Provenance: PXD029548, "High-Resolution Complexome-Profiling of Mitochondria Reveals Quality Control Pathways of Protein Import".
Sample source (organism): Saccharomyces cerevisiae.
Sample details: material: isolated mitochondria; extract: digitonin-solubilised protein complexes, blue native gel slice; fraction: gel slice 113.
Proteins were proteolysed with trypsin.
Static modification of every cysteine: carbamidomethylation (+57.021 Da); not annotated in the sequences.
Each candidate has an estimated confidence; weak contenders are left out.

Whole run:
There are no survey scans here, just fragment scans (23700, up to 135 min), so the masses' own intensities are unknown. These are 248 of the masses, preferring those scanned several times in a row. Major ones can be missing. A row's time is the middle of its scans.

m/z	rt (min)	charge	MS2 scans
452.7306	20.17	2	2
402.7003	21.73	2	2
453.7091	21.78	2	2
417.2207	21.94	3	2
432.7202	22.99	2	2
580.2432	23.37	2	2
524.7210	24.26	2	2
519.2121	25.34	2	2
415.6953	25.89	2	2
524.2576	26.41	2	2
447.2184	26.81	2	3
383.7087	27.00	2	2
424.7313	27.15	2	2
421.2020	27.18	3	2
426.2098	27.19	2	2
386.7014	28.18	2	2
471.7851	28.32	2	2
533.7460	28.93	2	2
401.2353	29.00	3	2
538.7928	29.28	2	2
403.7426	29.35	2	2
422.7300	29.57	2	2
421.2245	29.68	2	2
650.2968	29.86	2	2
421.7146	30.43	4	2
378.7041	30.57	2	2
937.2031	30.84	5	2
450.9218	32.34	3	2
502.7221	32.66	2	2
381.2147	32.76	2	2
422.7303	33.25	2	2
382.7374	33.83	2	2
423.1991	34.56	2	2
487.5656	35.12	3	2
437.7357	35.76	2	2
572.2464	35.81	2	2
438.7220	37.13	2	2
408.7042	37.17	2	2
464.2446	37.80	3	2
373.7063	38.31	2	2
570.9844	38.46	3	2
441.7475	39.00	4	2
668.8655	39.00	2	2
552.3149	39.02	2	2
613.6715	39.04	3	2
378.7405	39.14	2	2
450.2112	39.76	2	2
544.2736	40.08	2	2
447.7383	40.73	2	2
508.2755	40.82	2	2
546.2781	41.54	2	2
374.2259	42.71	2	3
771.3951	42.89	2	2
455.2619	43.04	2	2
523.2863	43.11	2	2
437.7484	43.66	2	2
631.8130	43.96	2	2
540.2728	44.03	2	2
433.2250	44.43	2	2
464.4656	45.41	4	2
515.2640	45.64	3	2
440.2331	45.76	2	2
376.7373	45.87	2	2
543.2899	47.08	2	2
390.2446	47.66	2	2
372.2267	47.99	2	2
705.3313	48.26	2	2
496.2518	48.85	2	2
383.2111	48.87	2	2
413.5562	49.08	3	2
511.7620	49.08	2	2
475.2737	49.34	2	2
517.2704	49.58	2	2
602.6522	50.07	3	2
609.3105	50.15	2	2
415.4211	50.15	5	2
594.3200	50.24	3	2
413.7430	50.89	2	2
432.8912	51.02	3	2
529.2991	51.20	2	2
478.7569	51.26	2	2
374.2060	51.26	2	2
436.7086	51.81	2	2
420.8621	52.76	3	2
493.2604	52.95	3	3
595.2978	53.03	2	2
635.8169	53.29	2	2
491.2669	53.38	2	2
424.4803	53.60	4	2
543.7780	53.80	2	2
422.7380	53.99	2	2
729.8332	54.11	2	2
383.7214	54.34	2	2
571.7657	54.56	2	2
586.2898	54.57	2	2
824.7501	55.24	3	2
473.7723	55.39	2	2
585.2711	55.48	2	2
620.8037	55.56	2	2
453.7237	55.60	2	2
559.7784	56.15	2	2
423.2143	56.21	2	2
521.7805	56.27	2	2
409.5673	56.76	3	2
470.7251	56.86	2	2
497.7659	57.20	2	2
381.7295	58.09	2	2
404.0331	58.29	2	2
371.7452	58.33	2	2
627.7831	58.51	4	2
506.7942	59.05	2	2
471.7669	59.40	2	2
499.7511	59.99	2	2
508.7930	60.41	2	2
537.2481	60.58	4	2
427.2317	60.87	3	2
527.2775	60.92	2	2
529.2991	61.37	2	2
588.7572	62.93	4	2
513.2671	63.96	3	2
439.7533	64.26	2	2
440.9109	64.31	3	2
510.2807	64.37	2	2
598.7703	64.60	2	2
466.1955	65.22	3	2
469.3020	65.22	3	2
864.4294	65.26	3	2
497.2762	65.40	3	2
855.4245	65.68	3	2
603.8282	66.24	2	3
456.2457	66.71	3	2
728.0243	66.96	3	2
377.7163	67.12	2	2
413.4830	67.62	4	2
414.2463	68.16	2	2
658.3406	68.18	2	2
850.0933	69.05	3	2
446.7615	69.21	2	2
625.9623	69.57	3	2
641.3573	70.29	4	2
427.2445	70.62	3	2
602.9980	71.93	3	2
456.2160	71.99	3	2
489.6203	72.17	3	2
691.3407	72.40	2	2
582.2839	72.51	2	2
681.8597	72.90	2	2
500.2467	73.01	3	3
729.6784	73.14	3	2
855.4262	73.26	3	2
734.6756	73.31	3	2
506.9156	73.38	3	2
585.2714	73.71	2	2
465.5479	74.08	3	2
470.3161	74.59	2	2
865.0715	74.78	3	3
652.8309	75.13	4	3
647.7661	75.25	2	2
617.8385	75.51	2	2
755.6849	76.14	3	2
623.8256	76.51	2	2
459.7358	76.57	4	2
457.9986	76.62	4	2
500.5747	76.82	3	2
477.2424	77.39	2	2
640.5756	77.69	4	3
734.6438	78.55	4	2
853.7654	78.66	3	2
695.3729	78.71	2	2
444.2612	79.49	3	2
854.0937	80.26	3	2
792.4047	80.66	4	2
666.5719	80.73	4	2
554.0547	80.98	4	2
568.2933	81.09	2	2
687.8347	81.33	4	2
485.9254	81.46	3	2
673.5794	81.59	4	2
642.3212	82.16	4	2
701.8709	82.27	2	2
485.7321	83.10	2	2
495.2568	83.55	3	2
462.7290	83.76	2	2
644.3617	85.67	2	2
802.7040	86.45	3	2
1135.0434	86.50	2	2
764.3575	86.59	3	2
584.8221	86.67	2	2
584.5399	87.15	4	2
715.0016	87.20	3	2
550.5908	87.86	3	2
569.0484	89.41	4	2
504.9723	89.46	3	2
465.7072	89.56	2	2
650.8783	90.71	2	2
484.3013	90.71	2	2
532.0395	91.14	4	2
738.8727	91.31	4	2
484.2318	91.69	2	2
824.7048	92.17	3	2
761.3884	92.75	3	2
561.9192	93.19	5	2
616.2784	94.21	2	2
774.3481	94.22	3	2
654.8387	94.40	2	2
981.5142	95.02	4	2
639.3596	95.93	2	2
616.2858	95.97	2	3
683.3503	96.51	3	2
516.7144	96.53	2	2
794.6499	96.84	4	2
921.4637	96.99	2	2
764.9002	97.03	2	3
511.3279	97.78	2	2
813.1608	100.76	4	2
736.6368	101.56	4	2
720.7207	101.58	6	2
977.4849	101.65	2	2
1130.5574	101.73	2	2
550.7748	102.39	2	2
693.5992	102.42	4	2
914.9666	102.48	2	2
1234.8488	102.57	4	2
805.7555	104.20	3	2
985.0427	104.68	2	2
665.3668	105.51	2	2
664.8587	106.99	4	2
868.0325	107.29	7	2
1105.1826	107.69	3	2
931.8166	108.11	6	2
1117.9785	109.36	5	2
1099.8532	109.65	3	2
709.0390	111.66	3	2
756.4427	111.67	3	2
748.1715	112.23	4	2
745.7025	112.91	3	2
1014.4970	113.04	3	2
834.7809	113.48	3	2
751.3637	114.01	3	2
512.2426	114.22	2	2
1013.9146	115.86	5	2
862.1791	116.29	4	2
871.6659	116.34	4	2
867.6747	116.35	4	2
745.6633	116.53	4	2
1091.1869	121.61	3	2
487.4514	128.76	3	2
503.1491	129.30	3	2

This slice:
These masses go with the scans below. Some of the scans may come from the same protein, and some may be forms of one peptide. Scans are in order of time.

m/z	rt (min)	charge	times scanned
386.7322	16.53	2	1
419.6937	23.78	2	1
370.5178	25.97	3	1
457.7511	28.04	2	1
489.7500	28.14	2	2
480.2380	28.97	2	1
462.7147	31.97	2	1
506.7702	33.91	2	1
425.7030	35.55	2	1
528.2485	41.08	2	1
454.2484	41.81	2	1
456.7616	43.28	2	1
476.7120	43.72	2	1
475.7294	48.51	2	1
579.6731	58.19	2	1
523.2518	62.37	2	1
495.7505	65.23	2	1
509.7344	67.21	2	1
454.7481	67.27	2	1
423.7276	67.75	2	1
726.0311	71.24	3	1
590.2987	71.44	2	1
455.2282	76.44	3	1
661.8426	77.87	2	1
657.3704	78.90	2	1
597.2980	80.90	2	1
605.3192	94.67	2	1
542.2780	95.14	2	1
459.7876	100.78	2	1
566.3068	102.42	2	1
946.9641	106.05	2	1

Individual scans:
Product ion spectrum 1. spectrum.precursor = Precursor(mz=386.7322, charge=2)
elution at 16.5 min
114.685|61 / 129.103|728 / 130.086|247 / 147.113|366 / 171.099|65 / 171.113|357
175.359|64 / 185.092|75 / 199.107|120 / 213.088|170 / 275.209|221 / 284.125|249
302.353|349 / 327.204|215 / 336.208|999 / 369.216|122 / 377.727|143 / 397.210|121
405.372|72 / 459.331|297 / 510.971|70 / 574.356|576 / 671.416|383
Possible sequences:
#1 TPDAIKK [almost certain]
Source protein: Succinate--CoA ligase [ADP-forming] subunit beta, mitochondrial (LSC2, P53312)
Fragment assignments:
  147.113 y1
  275.209 y2
  459.331 y4
  574.356 y5
  671.416 y6
  336.208 y6^2
  199.107 b2
  129.103 y1-18
  130.086 y1-17
  327.204 y6-18^2
  171.113 a2
  377.727 precursor-18^2
  185.092 internal-PD-28
  213.088 internal-PD
  284.125 internal-PDA
  397.210 internal-PDAI

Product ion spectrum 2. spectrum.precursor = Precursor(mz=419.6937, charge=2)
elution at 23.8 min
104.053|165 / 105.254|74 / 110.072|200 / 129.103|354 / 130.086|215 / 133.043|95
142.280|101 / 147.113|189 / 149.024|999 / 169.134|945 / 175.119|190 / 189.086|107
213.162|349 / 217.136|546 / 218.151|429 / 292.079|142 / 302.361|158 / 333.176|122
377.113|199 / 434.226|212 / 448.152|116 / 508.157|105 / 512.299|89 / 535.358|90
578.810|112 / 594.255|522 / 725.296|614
Possible sequences:
#1 IMCTDAK [almost certain]
Source protein: Succinate--CoA ligase [ADP-forming] subunit beta, mitochondrial (LSC2, P53312)
Fragment assignments:
  147.113 y1
  218.151 y2
  333.176 y3
  434.226 y4
  594.255 y5
  725.296 y6
  129.103 y1-18
  130.086 y1-17
  217.136 a2
  292.079 internal-MC
  377.113 internal-CTD
  448.152 internal-CTDA
  508.157 internal-MCTD
  104.053 immonium M
  133.043 immonium C(cam)

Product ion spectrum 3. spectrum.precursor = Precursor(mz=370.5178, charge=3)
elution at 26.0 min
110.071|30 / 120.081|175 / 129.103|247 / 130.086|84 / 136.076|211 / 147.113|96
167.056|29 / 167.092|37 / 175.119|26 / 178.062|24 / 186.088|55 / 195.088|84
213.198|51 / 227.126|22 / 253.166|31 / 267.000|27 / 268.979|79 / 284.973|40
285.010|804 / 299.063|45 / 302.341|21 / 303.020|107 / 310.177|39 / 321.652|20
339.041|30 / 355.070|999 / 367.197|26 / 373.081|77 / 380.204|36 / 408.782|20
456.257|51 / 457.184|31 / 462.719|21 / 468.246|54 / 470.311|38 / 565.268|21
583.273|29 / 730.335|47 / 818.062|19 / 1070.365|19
Possible sequences:
#1 GKGHFDTGYK [almost certain]
Source protein: Succinate--CoA ligase [ADP-forming] subunit beta, mitochondrial (LSC2, P53312)
Fragment assignments:
  147.113 y1
  310.177 y2
  367.197 y3
  468.246 y4
  583.273 y5
  730.335 y6
  462.719 y8^2
  380.204 b4
  321.652 b6^2
  129.103 y1-18
  130.086 y1-17
  565.268 y5-18
  457.184 internal-GHFD
  110.071 immonium H
  120.081 immonium F
  136.076 immonium Y

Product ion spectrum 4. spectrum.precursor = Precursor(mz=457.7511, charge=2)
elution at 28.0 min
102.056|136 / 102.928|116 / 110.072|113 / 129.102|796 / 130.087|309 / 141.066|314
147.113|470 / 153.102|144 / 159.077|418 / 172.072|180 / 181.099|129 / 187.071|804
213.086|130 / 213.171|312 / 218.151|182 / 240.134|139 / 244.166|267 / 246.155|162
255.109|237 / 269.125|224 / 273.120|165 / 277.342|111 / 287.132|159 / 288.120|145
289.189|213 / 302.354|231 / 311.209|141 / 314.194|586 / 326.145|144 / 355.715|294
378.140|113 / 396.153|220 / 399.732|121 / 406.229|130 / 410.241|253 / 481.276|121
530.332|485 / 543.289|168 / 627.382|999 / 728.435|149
Possible sequences:
#1 GETPAAVAAK [almost certain]
Source protein: Mitochondrial pyruvate carrier 3 (MPC3, P53311)
Fragment assignments:
  147.113 y1
  218.151 y2
  289.189 y3
  530.332 y6
  627.382 y7
  314.194 y7^2
  728.435 y8
  187.071 b2
  288.120 b3
  129.102 y1-18
  130.087 y1-17
  355.715 y8-18^2
  159.077 a2
  240.134 internal-PAA
  410.241 internal-PAAVA
  481.276 internal-PAAVAA
  102.056 immonium E

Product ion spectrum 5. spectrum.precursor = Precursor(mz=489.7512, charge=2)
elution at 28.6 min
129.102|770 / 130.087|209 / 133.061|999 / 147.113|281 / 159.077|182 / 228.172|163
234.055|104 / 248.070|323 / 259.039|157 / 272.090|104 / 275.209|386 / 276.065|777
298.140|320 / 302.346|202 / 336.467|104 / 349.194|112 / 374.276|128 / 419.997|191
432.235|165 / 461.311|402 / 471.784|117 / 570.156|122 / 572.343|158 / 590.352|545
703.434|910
Possible sequences:
#1 DCLESVKK [almost certain]
Source protein: Protein MSS2, mitochondrial (MSS2, P40990)
Fragment assignments:
  147.113 y1
  275.209 y2
  374.276 y3
  461.311 y4
  590.352 y5
  703.434 y6
  432.235 y7^2
  276.065 b2
  129.102 y1-18
  130.087 y1-17
  572.343 y5-18
  248.070 a2
  228.172 internal-VK

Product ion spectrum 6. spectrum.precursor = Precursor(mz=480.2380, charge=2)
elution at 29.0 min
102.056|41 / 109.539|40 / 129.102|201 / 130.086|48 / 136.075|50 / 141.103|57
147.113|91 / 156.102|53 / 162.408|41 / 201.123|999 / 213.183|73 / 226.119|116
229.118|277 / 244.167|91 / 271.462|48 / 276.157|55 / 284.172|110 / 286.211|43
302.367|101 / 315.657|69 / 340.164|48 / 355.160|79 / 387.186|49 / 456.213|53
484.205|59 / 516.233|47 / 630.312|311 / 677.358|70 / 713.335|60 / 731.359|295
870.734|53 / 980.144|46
Possible sequences:
#1 DITPQEEK [almost certain]
Source protein: MIOREX complex component 4 (MRX4, Q12467)
Fragment assignments:
  147.113 y1
  276.157 y2
  630.312 y5
  315.657 y5^2
  731.359 y6
  229.118 b2
  129.102 y1-18
  130.086 y1-17
  387.186 y3-18
  516.233 y4-17
  201.123 a2
  226.119 internal-PQ
  355.160 internal-PQE
  456.213 internal-TPQE
  484.205 internal-PQEE
  102.056 immonium E

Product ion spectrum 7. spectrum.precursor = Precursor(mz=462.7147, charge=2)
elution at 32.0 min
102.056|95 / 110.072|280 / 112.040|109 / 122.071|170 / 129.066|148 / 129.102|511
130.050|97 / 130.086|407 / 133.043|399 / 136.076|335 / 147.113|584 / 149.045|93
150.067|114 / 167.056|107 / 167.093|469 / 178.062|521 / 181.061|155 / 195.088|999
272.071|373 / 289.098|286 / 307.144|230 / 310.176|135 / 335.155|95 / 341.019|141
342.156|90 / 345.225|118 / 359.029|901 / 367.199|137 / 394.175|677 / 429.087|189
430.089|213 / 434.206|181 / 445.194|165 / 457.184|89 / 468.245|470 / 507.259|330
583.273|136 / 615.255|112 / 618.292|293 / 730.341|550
Compared with scan 3, the neutral mass is about 185.12 Da lighter. The peaks in common include that scan's y1, y2, y3, y4, y5 and y6. Moved by the same mass: scan 3's b4 to 195.088 (b2 here).
Possible sequences:
#1 GHFDTGYK [almost certain]
Source protein: Succinate--CoA ligase [ADP-forming] subunit beta, mitochondrial (LSC2, P53312)
Fragment assignments:
  147.113 y1
  310.176 y2
  367.199 y3
  468.245 y4
  583.273 y5
  730.341 y6
  434.206 y7^2
  195.088 b2
  342.156 b3
  457.184 b4
  615.255 b6
  129.102 y1-18
  130.086 y1-17
  167.093 a2
  110.072 immonium H
  136.076 immonium Y

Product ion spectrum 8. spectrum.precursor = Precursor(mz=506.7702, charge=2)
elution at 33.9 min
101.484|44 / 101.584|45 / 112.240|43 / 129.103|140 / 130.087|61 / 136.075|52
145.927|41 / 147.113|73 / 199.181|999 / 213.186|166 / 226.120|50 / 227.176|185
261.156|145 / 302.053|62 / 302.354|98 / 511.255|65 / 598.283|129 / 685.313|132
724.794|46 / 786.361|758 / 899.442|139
Possible sequences:
#1 IITSSSYNK [almost certain]
Source protein: Mitochondrial chaperone TCM62 (TCM62, P38228)
Fragment assignments:
  147.113 y1
  261.156 y2
  511.255 y4
  598.283 y5
  685.313 y6
  786.361 y7
  899.442 y8
  227.176 b2
  129.103 y1-18
  130.087 y1-17
  199.181 a2
  136.075 immonium Y

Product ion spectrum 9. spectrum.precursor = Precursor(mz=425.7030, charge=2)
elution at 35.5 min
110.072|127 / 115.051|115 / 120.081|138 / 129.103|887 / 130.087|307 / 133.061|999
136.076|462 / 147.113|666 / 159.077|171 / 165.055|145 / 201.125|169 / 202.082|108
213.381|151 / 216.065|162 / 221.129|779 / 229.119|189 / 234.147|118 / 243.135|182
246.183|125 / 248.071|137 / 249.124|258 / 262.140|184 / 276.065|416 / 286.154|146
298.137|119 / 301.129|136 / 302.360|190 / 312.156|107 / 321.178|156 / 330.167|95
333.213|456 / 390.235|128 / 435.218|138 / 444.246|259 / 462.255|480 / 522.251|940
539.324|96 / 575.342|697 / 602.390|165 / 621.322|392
Compared with scan 5, the neutral mass is about 128.10 Da lighter. The peaks in common include that scan's b2 and y1. Shifted by that mass: that scan's y3 to 246.183 (y2 here), y4 to 333.213 (y3 here), y5 to 462.255 (y4 here), y6 to 575.342 (y5 here).
Possible sequences:
#1 DCLESVK [highly likely]
Source protein: Protein MSS2, mitochondrial (MSS2, P40990)
Fragment assignments:
  147.113 y1
  246.183 y2
  333.213 y3
  462.255 y4
  575.342 y5
  276.065 b2
  129.103 y1-18
  130.087 y1-17
  444.246 y4-18
  248.071 a2
  312.156 internal-LES-18
  330.167 internal-LES

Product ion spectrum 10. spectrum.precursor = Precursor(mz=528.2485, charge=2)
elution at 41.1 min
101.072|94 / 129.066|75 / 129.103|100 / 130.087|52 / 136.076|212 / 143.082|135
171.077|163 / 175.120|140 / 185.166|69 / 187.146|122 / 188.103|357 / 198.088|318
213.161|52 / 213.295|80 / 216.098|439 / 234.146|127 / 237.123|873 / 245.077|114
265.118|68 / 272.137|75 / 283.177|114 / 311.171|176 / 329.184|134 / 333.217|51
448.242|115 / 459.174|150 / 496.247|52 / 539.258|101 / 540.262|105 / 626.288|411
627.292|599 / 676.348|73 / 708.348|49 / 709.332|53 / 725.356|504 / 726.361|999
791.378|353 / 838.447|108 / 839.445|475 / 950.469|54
Possible sequences:
#1 TYDEVDVSK [almost certain]
Source protein: Mitochondrial chaperone TCM62 (TCM62, P38228)
Fragment assignments:
  234.146 y2
  333.217 y3
  448.242 y4
  676.348 y6
  791.378 y7
  265.118 b2
  129.103 y1-18
  130.087 y1-17
  237.123 a2
  459.174 internal-DEVD
  136.076 immonium Y

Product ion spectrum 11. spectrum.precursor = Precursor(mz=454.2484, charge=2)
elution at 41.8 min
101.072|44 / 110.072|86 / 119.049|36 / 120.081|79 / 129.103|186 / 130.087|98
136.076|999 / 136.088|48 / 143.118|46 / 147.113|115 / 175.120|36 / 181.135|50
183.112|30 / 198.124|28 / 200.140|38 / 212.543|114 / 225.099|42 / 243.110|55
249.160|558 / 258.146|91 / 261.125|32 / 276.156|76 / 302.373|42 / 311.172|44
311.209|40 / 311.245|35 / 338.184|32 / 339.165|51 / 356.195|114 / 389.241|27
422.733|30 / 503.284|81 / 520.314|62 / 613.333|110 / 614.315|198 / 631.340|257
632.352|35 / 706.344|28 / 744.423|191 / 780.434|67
Possible sequences:
#1 YLQNIEK [almost certain]
Source protein: MIOREX complex component 4 (MRX4, Q12467)
Fragment assignments:
  147.113 y1
  276.156 y2
  389.241 y3
  503.284 y4
  631.340 y5
  744.423 y6
  632.352 b5
  129.103 y1-18
  130.087 y1-17
  258.146 y2-18
  613.333 y5-18
  614.315 y5-17
  249.160 a2
  243.110 internal-QN
  356.195 internal-LQN
  101.072 immonium Q
  136.076 immonium Y

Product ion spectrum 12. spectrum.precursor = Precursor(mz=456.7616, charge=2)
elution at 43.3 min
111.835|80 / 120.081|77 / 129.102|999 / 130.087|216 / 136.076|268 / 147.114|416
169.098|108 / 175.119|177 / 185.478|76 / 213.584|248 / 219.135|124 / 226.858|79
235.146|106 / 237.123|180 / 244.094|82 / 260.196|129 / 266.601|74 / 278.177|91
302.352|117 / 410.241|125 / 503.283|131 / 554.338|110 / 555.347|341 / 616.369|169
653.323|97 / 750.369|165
Possible sequences:
#1 (pyro)-QGKLENLK [almost certain]
Source protein: Delta(14)-sterol reductase ERG24 (ERG24, P32462)
Fragment assignments:
  147.114 y1
  260.196 y2
  503.283 y4
  616.369 y5
  410.241 b4
  653.323 b6
  129.102 y1-18
  130.087 y1-17

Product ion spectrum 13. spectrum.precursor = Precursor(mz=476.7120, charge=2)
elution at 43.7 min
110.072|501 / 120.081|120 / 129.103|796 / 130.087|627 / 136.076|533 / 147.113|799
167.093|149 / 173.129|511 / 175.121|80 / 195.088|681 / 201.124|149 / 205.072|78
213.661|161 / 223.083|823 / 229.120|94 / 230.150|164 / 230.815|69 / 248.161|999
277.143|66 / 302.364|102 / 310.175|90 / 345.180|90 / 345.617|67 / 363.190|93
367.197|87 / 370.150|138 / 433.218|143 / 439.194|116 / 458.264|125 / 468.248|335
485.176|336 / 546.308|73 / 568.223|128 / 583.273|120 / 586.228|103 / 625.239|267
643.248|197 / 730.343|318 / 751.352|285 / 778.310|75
Relative to scan 7, the neutral mass is about 27.99 Da heavier. Recurring here: scan 7's y1, y2, y3, y4, y5 and y6. Shifted by that mass: that scan's b2 to 223.083, b3 to 370.150, b4 to 485.176, b6 to 643.248.
Possible sequences:
#1 (fo)-GHFDTGYK [highly likely]
Source protein: Succinate--CoA ligase [ADP-forming] subunit beta, mitochondrial (LSC2, P53312)
Fragment assignments:
  147.113 y1
  310.175 y2
  367.197 y3
  468.248 y4
  583.273 y5
  730.343 y6
  223.083 b2
  370.150 b3
  485.176 b4
  586.228 b5
  643.248 b6
  129.103 y1-18
  130.087 y1-17
  205.072 b2-18
  568.223 b5-18
  625.239 b6-18
  195.088 a2
  110.072 immonium H
  120.081 immonium F
  136.076 immonium Y

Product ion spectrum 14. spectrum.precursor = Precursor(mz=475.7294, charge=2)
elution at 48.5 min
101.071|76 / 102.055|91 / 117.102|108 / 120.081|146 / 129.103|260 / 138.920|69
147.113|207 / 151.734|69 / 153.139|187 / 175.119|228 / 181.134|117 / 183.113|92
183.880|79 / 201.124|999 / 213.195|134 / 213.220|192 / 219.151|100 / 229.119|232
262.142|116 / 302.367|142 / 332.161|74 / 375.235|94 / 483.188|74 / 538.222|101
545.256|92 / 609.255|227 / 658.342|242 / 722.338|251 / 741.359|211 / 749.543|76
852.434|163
Possible sequences:
#1 DLLAM(ox)EDK [almost certain]
Source protein: Protein MSS2, mitochondrial (MSS2, P40990)
Fragment assignments:
  147.113 y1
  262.142 y2
  538.222 y4
  609.255 y5
  722.338 y6
  229.119 b2
  129.103 y1-18
  545.256 y5-64
  658.342 y6-64
  201.124 a2
  102.055 immonium E

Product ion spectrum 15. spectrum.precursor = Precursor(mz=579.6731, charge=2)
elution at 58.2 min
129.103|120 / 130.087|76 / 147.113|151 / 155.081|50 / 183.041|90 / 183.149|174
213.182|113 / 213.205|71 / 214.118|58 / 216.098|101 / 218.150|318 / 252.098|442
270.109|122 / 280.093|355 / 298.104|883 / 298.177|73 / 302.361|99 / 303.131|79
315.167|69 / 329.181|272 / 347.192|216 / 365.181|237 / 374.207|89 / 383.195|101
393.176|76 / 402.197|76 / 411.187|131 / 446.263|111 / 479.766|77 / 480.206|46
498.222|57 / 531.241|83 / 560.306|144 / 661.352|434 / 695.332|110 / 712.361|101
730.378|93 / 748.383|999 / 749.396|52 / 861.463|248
Possible sequences: not identified

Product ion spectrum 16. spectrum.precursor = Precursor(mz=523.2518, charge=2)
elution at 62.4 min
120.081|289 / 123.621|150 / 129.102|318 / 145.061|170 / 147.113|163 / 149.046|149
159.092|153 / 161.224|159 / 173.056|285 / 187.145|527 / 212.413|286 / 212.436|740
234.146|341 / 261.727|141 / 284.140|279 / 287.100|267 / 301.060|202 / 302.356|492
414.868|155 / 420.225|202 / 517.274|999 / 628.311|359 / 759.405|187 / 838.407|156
Possible sequences:
#1 DGNLEPWSK [almost certain]
Source protein: Mitochondrial chaperone TCM62 (TCM62, P38228)
Fragment assignments:
  147.113 y1
  234.146 y2
  420.225 y3
  517.274 y4
  759.405 y6
  173.056 b2
  287.100 b3
  129.102 y1-18
  628.311 y5-18
  145.061 a2
  284.140 internal-PW
  159.092 immonium W

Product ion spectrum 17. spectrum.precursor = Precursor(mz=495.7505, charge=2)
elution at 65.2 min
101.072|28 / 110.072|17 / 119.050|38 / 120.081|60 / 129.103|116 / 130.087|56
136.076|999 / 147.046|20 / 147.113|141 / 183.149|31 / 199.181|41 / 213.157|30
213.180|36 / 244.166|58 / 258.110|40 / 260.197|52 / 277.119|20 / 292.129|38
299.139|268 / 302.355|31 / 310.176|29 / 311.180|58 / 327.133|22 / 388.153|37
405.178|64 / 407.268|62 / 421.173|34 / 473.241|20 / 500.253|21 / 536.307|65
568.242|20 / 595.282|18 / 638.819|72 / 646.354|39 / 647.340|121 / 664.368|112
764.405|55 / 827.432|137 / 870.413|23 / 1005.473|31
Possible sequences:
#1 YYQEFLK [almost certain]
Source protein: Protein MSS2, mitochondrial (MSS2, P40990)
Fragment assignments:
  147.113 y1
  260.197 y2
  407.268 y3
  536.307 y4
  664.368 y5
  827.432 y6
  327.133 b2
  129.103 y1-18
  130.087 y1-17
  646.354 y5-18
  647.340 y5-17
  299.139 a2
  258.110 internal-QE
  277.119 internal-EF
  292.129 internal-YQ
  405.178 internal-QEF
  421.173 internal-YQE
  568.242 internal-YQEF
  101.072 immonium Q
  120.081 immonium F
  136.076 immonium Y

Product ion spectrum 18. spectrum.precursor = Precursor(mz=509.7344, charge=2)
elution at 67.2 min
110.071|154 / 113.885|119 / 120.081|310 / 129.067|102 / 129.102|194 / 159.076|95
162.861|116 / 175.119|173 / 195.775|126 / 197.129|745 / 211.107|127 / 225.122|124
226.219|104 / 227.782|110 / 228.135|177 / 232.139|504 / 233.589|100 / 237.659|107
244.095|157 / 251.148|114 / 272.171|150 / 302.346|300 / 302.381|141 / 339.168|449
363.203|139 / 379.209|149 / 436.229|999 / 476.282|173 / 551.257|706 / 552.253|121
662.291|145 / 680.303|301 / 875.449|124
Possible sequences:
#1 (pyro)-QLNEDGFGR [almost certain]
Source protein: Uncharacterized protein YKL018C-A (YKL018C-A, Q3E7A7)
Fragment assignments:
  175.119 y1
  232.139 y2
  379.209 y3
  436.229 y4
  551.257 y5
  680.303 y6
  225.122 b2
  339.168 b3
  662.291 y6-18
  197.129 a2
  228.135 internal-LN
  244.095 internal-NE
  120.081 immonium F

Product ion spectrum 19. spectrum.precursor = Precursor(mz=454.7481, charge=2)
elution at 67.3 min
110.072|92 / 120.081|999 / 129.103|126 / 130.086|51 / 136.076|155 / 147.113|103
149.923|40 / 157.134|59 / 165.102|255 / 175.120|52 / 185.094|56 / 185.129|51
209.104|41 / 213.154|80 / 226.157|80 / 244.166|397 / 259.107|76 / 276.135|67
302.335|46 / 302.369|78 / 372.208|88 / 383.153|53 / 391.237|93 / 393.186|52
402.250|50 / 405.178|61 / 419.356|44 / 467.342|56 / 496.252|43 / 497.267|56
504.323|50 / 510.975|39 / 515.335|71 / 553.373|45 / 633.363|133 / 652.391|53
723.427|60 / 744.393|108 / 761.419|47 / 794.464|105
Possible sequences:
#1 FQEIFPK [almost certain]
Source protein: Protein MSS2, mitochondrial (MSS2, P40990)
Fragment assignments:
  147.113 y1
  244.166 y2
  391.237 y3
  504.323 y4
  633.363 y5
  761.419 y6
  276.135 b2
  405.178 b3
  129.103 y1-18
  130.086 y1-17
  226.157 y2-18
  744.393 y6-17
  372.208 y6-18^2
  259.107 b2-17
  120.081 immonium F

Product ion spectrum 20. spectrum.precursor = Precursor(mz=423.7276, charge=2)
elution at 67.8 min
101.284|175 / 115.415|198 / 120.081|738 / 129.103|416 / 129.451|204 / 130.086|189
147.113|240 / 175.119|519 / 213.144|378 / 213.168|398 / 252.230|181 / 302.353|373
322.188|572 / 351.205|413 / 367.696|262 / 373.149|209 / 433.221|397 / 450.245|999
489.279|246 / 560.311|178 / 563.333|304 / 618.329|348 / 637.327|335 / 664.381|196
Possible sequences:
#1 (pyro)-QATLQFR [almost certain]
Source protein: UBX domain-containing protein 2 (UBX2, Q04228)
Fragment assignments:
  175.119 y1
  322.188 y2
  450.245 y3
  563.333 y4
  664.381 y5
  433.221 y3-17
  120.081 immonium F

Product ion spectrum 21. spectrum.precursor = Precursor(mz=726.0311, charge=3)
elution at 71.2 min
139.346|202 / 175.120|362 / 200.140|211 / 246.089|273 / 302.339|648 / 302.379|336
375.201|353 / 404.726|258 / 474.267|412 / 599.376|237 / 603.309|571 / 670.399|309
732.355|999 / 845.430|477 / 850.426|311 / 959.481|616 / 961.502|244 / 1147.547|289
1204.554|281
Possible sequences:
#1 KPM(ox)IIASSQGGMNIEEVAER [almost certain]
Source protein: Succinate--CoA ligase [ADP-forming] subunit beta, mitochondrial (LSC2, P53312)
Fragment assignments:
  175.120 y1
  375.201 y3
  474.267 y4
  603.309 y5
  732.355 y6
  845.430 y7
  959.481 y8
  1147.547 y10
  1204.554 y11
  670.399 b6
  246.089 internal-MN

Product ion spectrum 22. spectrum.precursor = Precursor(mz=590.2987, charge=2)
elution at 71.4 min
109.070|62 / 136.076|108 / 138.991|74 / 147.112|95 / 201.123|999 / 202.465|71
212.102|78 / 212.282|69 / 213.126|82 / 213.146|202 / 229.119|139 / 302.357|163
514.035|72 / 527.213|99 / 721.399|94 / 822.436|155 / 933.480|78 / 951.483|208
Possible sequences:
#1 DIETANEFIK [highly likely]
Source protein: Protein MSS2, mitochondrial (MSS2, P40990)
Fragment assignments:
  147.112 y1
  721.399 y6
  822.436 y7
  951.483 y8
  229.119 b2
  933.480 y8-18
  201.123 a2

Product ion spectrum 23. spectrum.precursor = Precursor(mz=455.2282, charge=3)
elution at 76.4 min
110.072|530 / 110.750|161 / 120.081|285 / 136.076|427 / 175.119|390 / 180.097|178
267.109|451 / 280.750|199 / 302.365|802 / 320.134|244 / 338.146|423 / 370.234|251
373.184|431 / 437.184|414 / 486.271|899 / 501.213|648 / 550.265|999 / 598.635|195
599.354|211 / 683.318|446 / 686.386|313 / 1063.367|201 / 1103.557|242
Possible sequences:
#1 HEAYLSILM(ox)DR [almost certain]
Source protein: Succinate--CoA ligase [ADP-forming] subunit beta, mitochondrial (LSC2, P53312)
Fragment assignments:
  175.119 y1
  437.184 y3
  550.265 y4
  267.109 b2
  338.146 b3
  501.213 b4
  373.184 y3-64
  486.271 y4-64
  599.354 y5-64
  686.386 y6-64
  320.134 b3-18
  683.318 b6-18
  110.072 immonium H
  136.076 immonium Y

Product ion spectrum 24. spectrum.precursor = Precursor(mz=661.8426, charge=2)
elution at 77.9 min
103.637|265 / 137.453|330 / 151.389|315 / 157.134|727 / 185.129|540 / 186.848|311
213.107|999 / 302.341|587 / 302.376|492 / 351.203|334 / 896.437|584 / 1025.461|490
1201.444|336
Possible sequences:
#1 ALLENCASIGFK [highly likely]
Source protein: Protein MSS2, mitochondrial (MSS2, P40990)
Fragment assignments:
  351.203 y3
  896.437 y8
  1025.461 y9
  185.129 b2
  157.134 a2

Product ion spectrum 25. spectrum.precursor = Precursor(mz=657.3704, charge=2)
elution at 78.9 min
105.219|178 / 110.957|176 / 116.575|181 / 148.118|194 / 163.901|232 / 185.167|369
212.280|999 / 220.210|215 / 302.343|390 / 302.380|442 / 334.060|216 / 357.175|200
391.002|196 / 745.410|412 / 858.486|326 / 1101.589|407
Possible sequences:
#1 VLNEINEIELK [highly likely]
Source protein: MIOREX complex component 4 (MRX4, Q12467)
Fragment assignments:
  745.410 y6
  858.486 y7
  1101.589 y9
  185.167 a2
  357.175 internal-LNE

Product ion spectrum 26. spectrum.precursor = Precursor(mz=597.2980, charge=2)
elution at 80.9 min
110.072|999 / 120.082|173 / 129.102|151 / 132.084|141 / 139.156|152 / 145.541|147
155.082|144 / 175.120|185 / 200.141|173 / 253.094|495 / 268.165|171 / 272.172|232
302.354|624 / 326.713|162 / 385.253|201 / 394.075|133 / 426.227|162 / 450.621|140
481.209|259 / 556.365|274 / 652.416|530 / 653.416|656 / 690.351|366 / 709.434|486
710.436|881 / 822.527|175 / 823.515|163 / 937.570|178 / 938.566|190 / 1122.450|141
Possible sequences: unassigned

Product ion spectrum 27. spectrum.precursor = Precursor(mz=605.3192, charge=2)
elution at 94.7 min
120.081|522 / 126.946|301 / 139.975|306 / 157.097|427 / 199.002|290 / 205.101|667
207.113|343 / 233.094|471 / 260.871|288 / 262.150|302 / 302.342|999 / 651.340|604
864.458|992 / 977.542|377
Possible sequences:
#1 TMINVFLESR [highly likely]
Source protein: Protein MSS2, mitochondrial (MSS2, P40990)
Fragment assignments:
  262.150 y2
  651.340 y5
  864.458 y7
  977.542 y8
  233.094 b2
  205.101 a2
  120.081 immonium F

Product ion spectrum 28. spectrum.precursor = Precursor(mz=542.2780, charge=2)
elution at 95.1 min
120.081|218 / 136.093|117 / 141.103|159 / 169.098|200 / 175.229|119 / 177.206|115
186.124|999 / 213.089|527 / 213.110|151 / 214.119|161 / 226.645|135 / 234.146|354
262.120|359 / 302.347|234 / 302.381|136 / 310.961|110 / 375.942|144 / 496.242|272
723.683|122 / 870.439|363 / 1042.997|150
Possible sequences:
#1 NVFNIFDSK [highly likely]
Source protein: MIOREX complex component 4 (MRX4, Q12467)
Fragment assignments:
  234.146 y2
  496.242 y4
  870.439 y7
  214.119 b2
  186.124 a2
  262.120 internal-FN
  120.081 immonium F

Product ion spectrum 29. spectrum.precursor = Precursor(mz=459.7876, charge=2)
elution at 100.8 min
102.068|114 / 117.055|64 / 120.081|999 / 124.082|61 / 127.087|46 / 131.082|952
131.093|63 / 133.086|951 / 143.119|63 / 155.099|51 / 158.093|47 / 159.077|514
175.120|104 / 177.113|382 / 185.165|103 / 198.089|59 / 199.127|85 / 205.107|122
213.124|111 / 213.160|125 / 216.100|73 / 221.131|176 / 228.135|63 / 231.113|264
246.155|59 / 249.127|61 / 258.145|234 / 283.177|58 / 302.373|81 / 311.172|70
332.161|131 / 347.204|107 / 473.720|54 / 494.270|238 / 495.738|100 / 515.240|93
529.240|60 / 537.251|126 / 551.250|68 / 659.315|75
Possible sequences: none found

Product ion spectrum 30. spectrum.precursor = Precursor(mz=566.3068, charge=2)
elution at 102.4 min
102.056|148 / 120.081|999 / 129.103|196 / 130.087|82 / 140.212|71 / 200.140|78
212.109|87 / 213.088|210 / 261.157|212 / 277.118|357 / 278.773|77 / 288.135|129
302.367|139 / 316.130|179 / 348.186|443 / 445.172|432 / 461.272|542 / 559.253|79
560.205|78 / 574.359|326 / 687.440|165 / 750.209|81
Possible sequences:
#1 (pyro)-QGFELILSNK [almost certain]
Source protein: Succinate--CoA ligase [ADP-forming] subunit beta, mitochondrial (LSC2, P53312)
Fragment assignments:
  261.157 y2
  348.186 y3
  461.272 y4
  574.359 y5
  687.440 y6
  316.130 b3
  445.172 b4
  129.103 y1-18
  130.087 y1-17
  288.135 a3
  277.118 internal-FE
  102.056 immonium E
  120.081 immonium F

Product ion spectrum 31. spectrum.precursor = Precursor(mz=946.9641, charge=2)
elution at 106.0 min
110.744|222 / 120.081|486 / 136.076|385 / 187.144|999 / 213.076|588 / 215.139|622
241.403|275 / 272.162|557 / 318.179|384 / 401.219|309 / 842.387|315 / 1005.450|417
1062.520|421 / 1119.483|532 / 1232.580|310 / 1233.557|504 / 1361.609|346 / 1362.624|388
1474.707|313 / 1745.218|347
Possible sequences:
#1 TLGFLELNYFNNYER [almost certain]
Source protein: Protein MSS2, mitochondrial (MSS2, P40990)
Fragment assignments:
  842.387 y6
  1005.450 y7
  1119.483 y8
  1232.580 y9
  1361.609 y10
  1474.707 y11
  215.139 b2
  272.162 b3
  401.219 b4-18
  187.144 a2
  120.081 immonium F
  136.076 immonium Y
  1362.624 y10 M+1

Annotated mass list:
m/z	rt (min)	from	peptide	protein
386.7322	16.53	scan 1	TPDAIKK	LSC2
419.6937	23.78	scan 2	IMCTDAK	LSC2
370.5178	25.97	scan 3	GKGHFDTGYK	LSC2
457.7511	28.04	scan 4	GETPAAVAAK	MPC3
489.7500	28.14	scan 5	DCLESVKK	MSS2
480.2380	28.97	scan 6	DITPQEEK	MRX4
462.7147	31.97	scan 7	GHFDTGYK	LSC2
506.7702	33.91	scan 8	IITSSSYNK	TCM62
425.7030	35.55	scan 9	DCLESVK	MSS2
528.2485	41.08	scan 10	TYDEVDVSK	TCM62
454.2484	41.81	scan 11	YLQNIEK	MRX4
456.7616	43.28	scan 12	(pyro)-QGKLENLK	ERG24
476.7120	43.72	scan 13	(fo)-GHFDTGYK	LSC2
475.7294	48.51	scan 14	DLLAM(ox)EDK	MSS2
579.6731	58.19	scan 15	unknown	-
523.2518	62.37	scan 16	DGNLEPWSK	TCM62
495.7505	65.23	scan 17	YYQEFLK	MSS2
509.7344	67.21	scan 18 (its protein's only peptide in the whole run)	(pyro)-QLNEDGFGR	YKL018C-A (rests on one peptide)
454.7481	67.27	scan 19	FQEIFPK	MSS2
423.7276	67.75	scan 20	(pyro)-QATLQFR	UBX2
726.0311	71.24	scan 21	KPM(ox)IIASSQGGMNIEEVAER	LSC2
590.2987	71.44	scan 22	DIETANEFIK	MSS2
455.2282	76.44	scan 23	HEAYLSILM(ox)DR	LSC2
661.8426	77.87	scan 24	ALLENCASIGFK	MSS2
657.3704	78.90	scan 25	VLNEINEIELK	MRX4
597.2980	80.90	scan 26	unknown	-
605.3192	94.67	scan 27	TMINVFLESR	MSS2
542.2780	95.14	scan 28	NVFNIFDSK	MRX4
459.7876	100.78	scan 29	unknown	-
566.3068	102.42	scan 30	(pyro)-QGFELILSNK	LSC2
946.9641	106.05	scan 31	TLGFLELNYFNNYER	MSS2

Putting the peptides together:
- Scans 1, 2, 3, 7, 13, 21, 23 and 30: 7 peptides of Succinate--CoA ligase [ADP-forming] subunit beta, mitochondrial (LSC2, P53312). These scans cover residues 85-94, 143-153, 157-183, 249-255 and 340-349 of its 427 residues.
- Scans 5, 9, 14, 17, 19, 22, 24, 27 and 31: 9 peptides of Protein MSS2, mitochondrial (MSS2, P40990). These scans cover residues 18-24, 94-101, 138-147, 177-183, 249-260, 265-279, 314-321 and 330-339 of its 351 residues.
- Scans 6, 11, 25 and 28: 4 peptides of MIOREX complex component 4 (MRX4, Q12467). These scans cover residues 42-50, 142-149, 225-231 and 353-363 of its 430 residues.
- Scans 8, 10 and 16: 3 peptides of Mitochondrial chaperone TCM62 (TCM62, P38228). These scans cover residues 47-55, 216-224 and 530-538 of its 572 residues.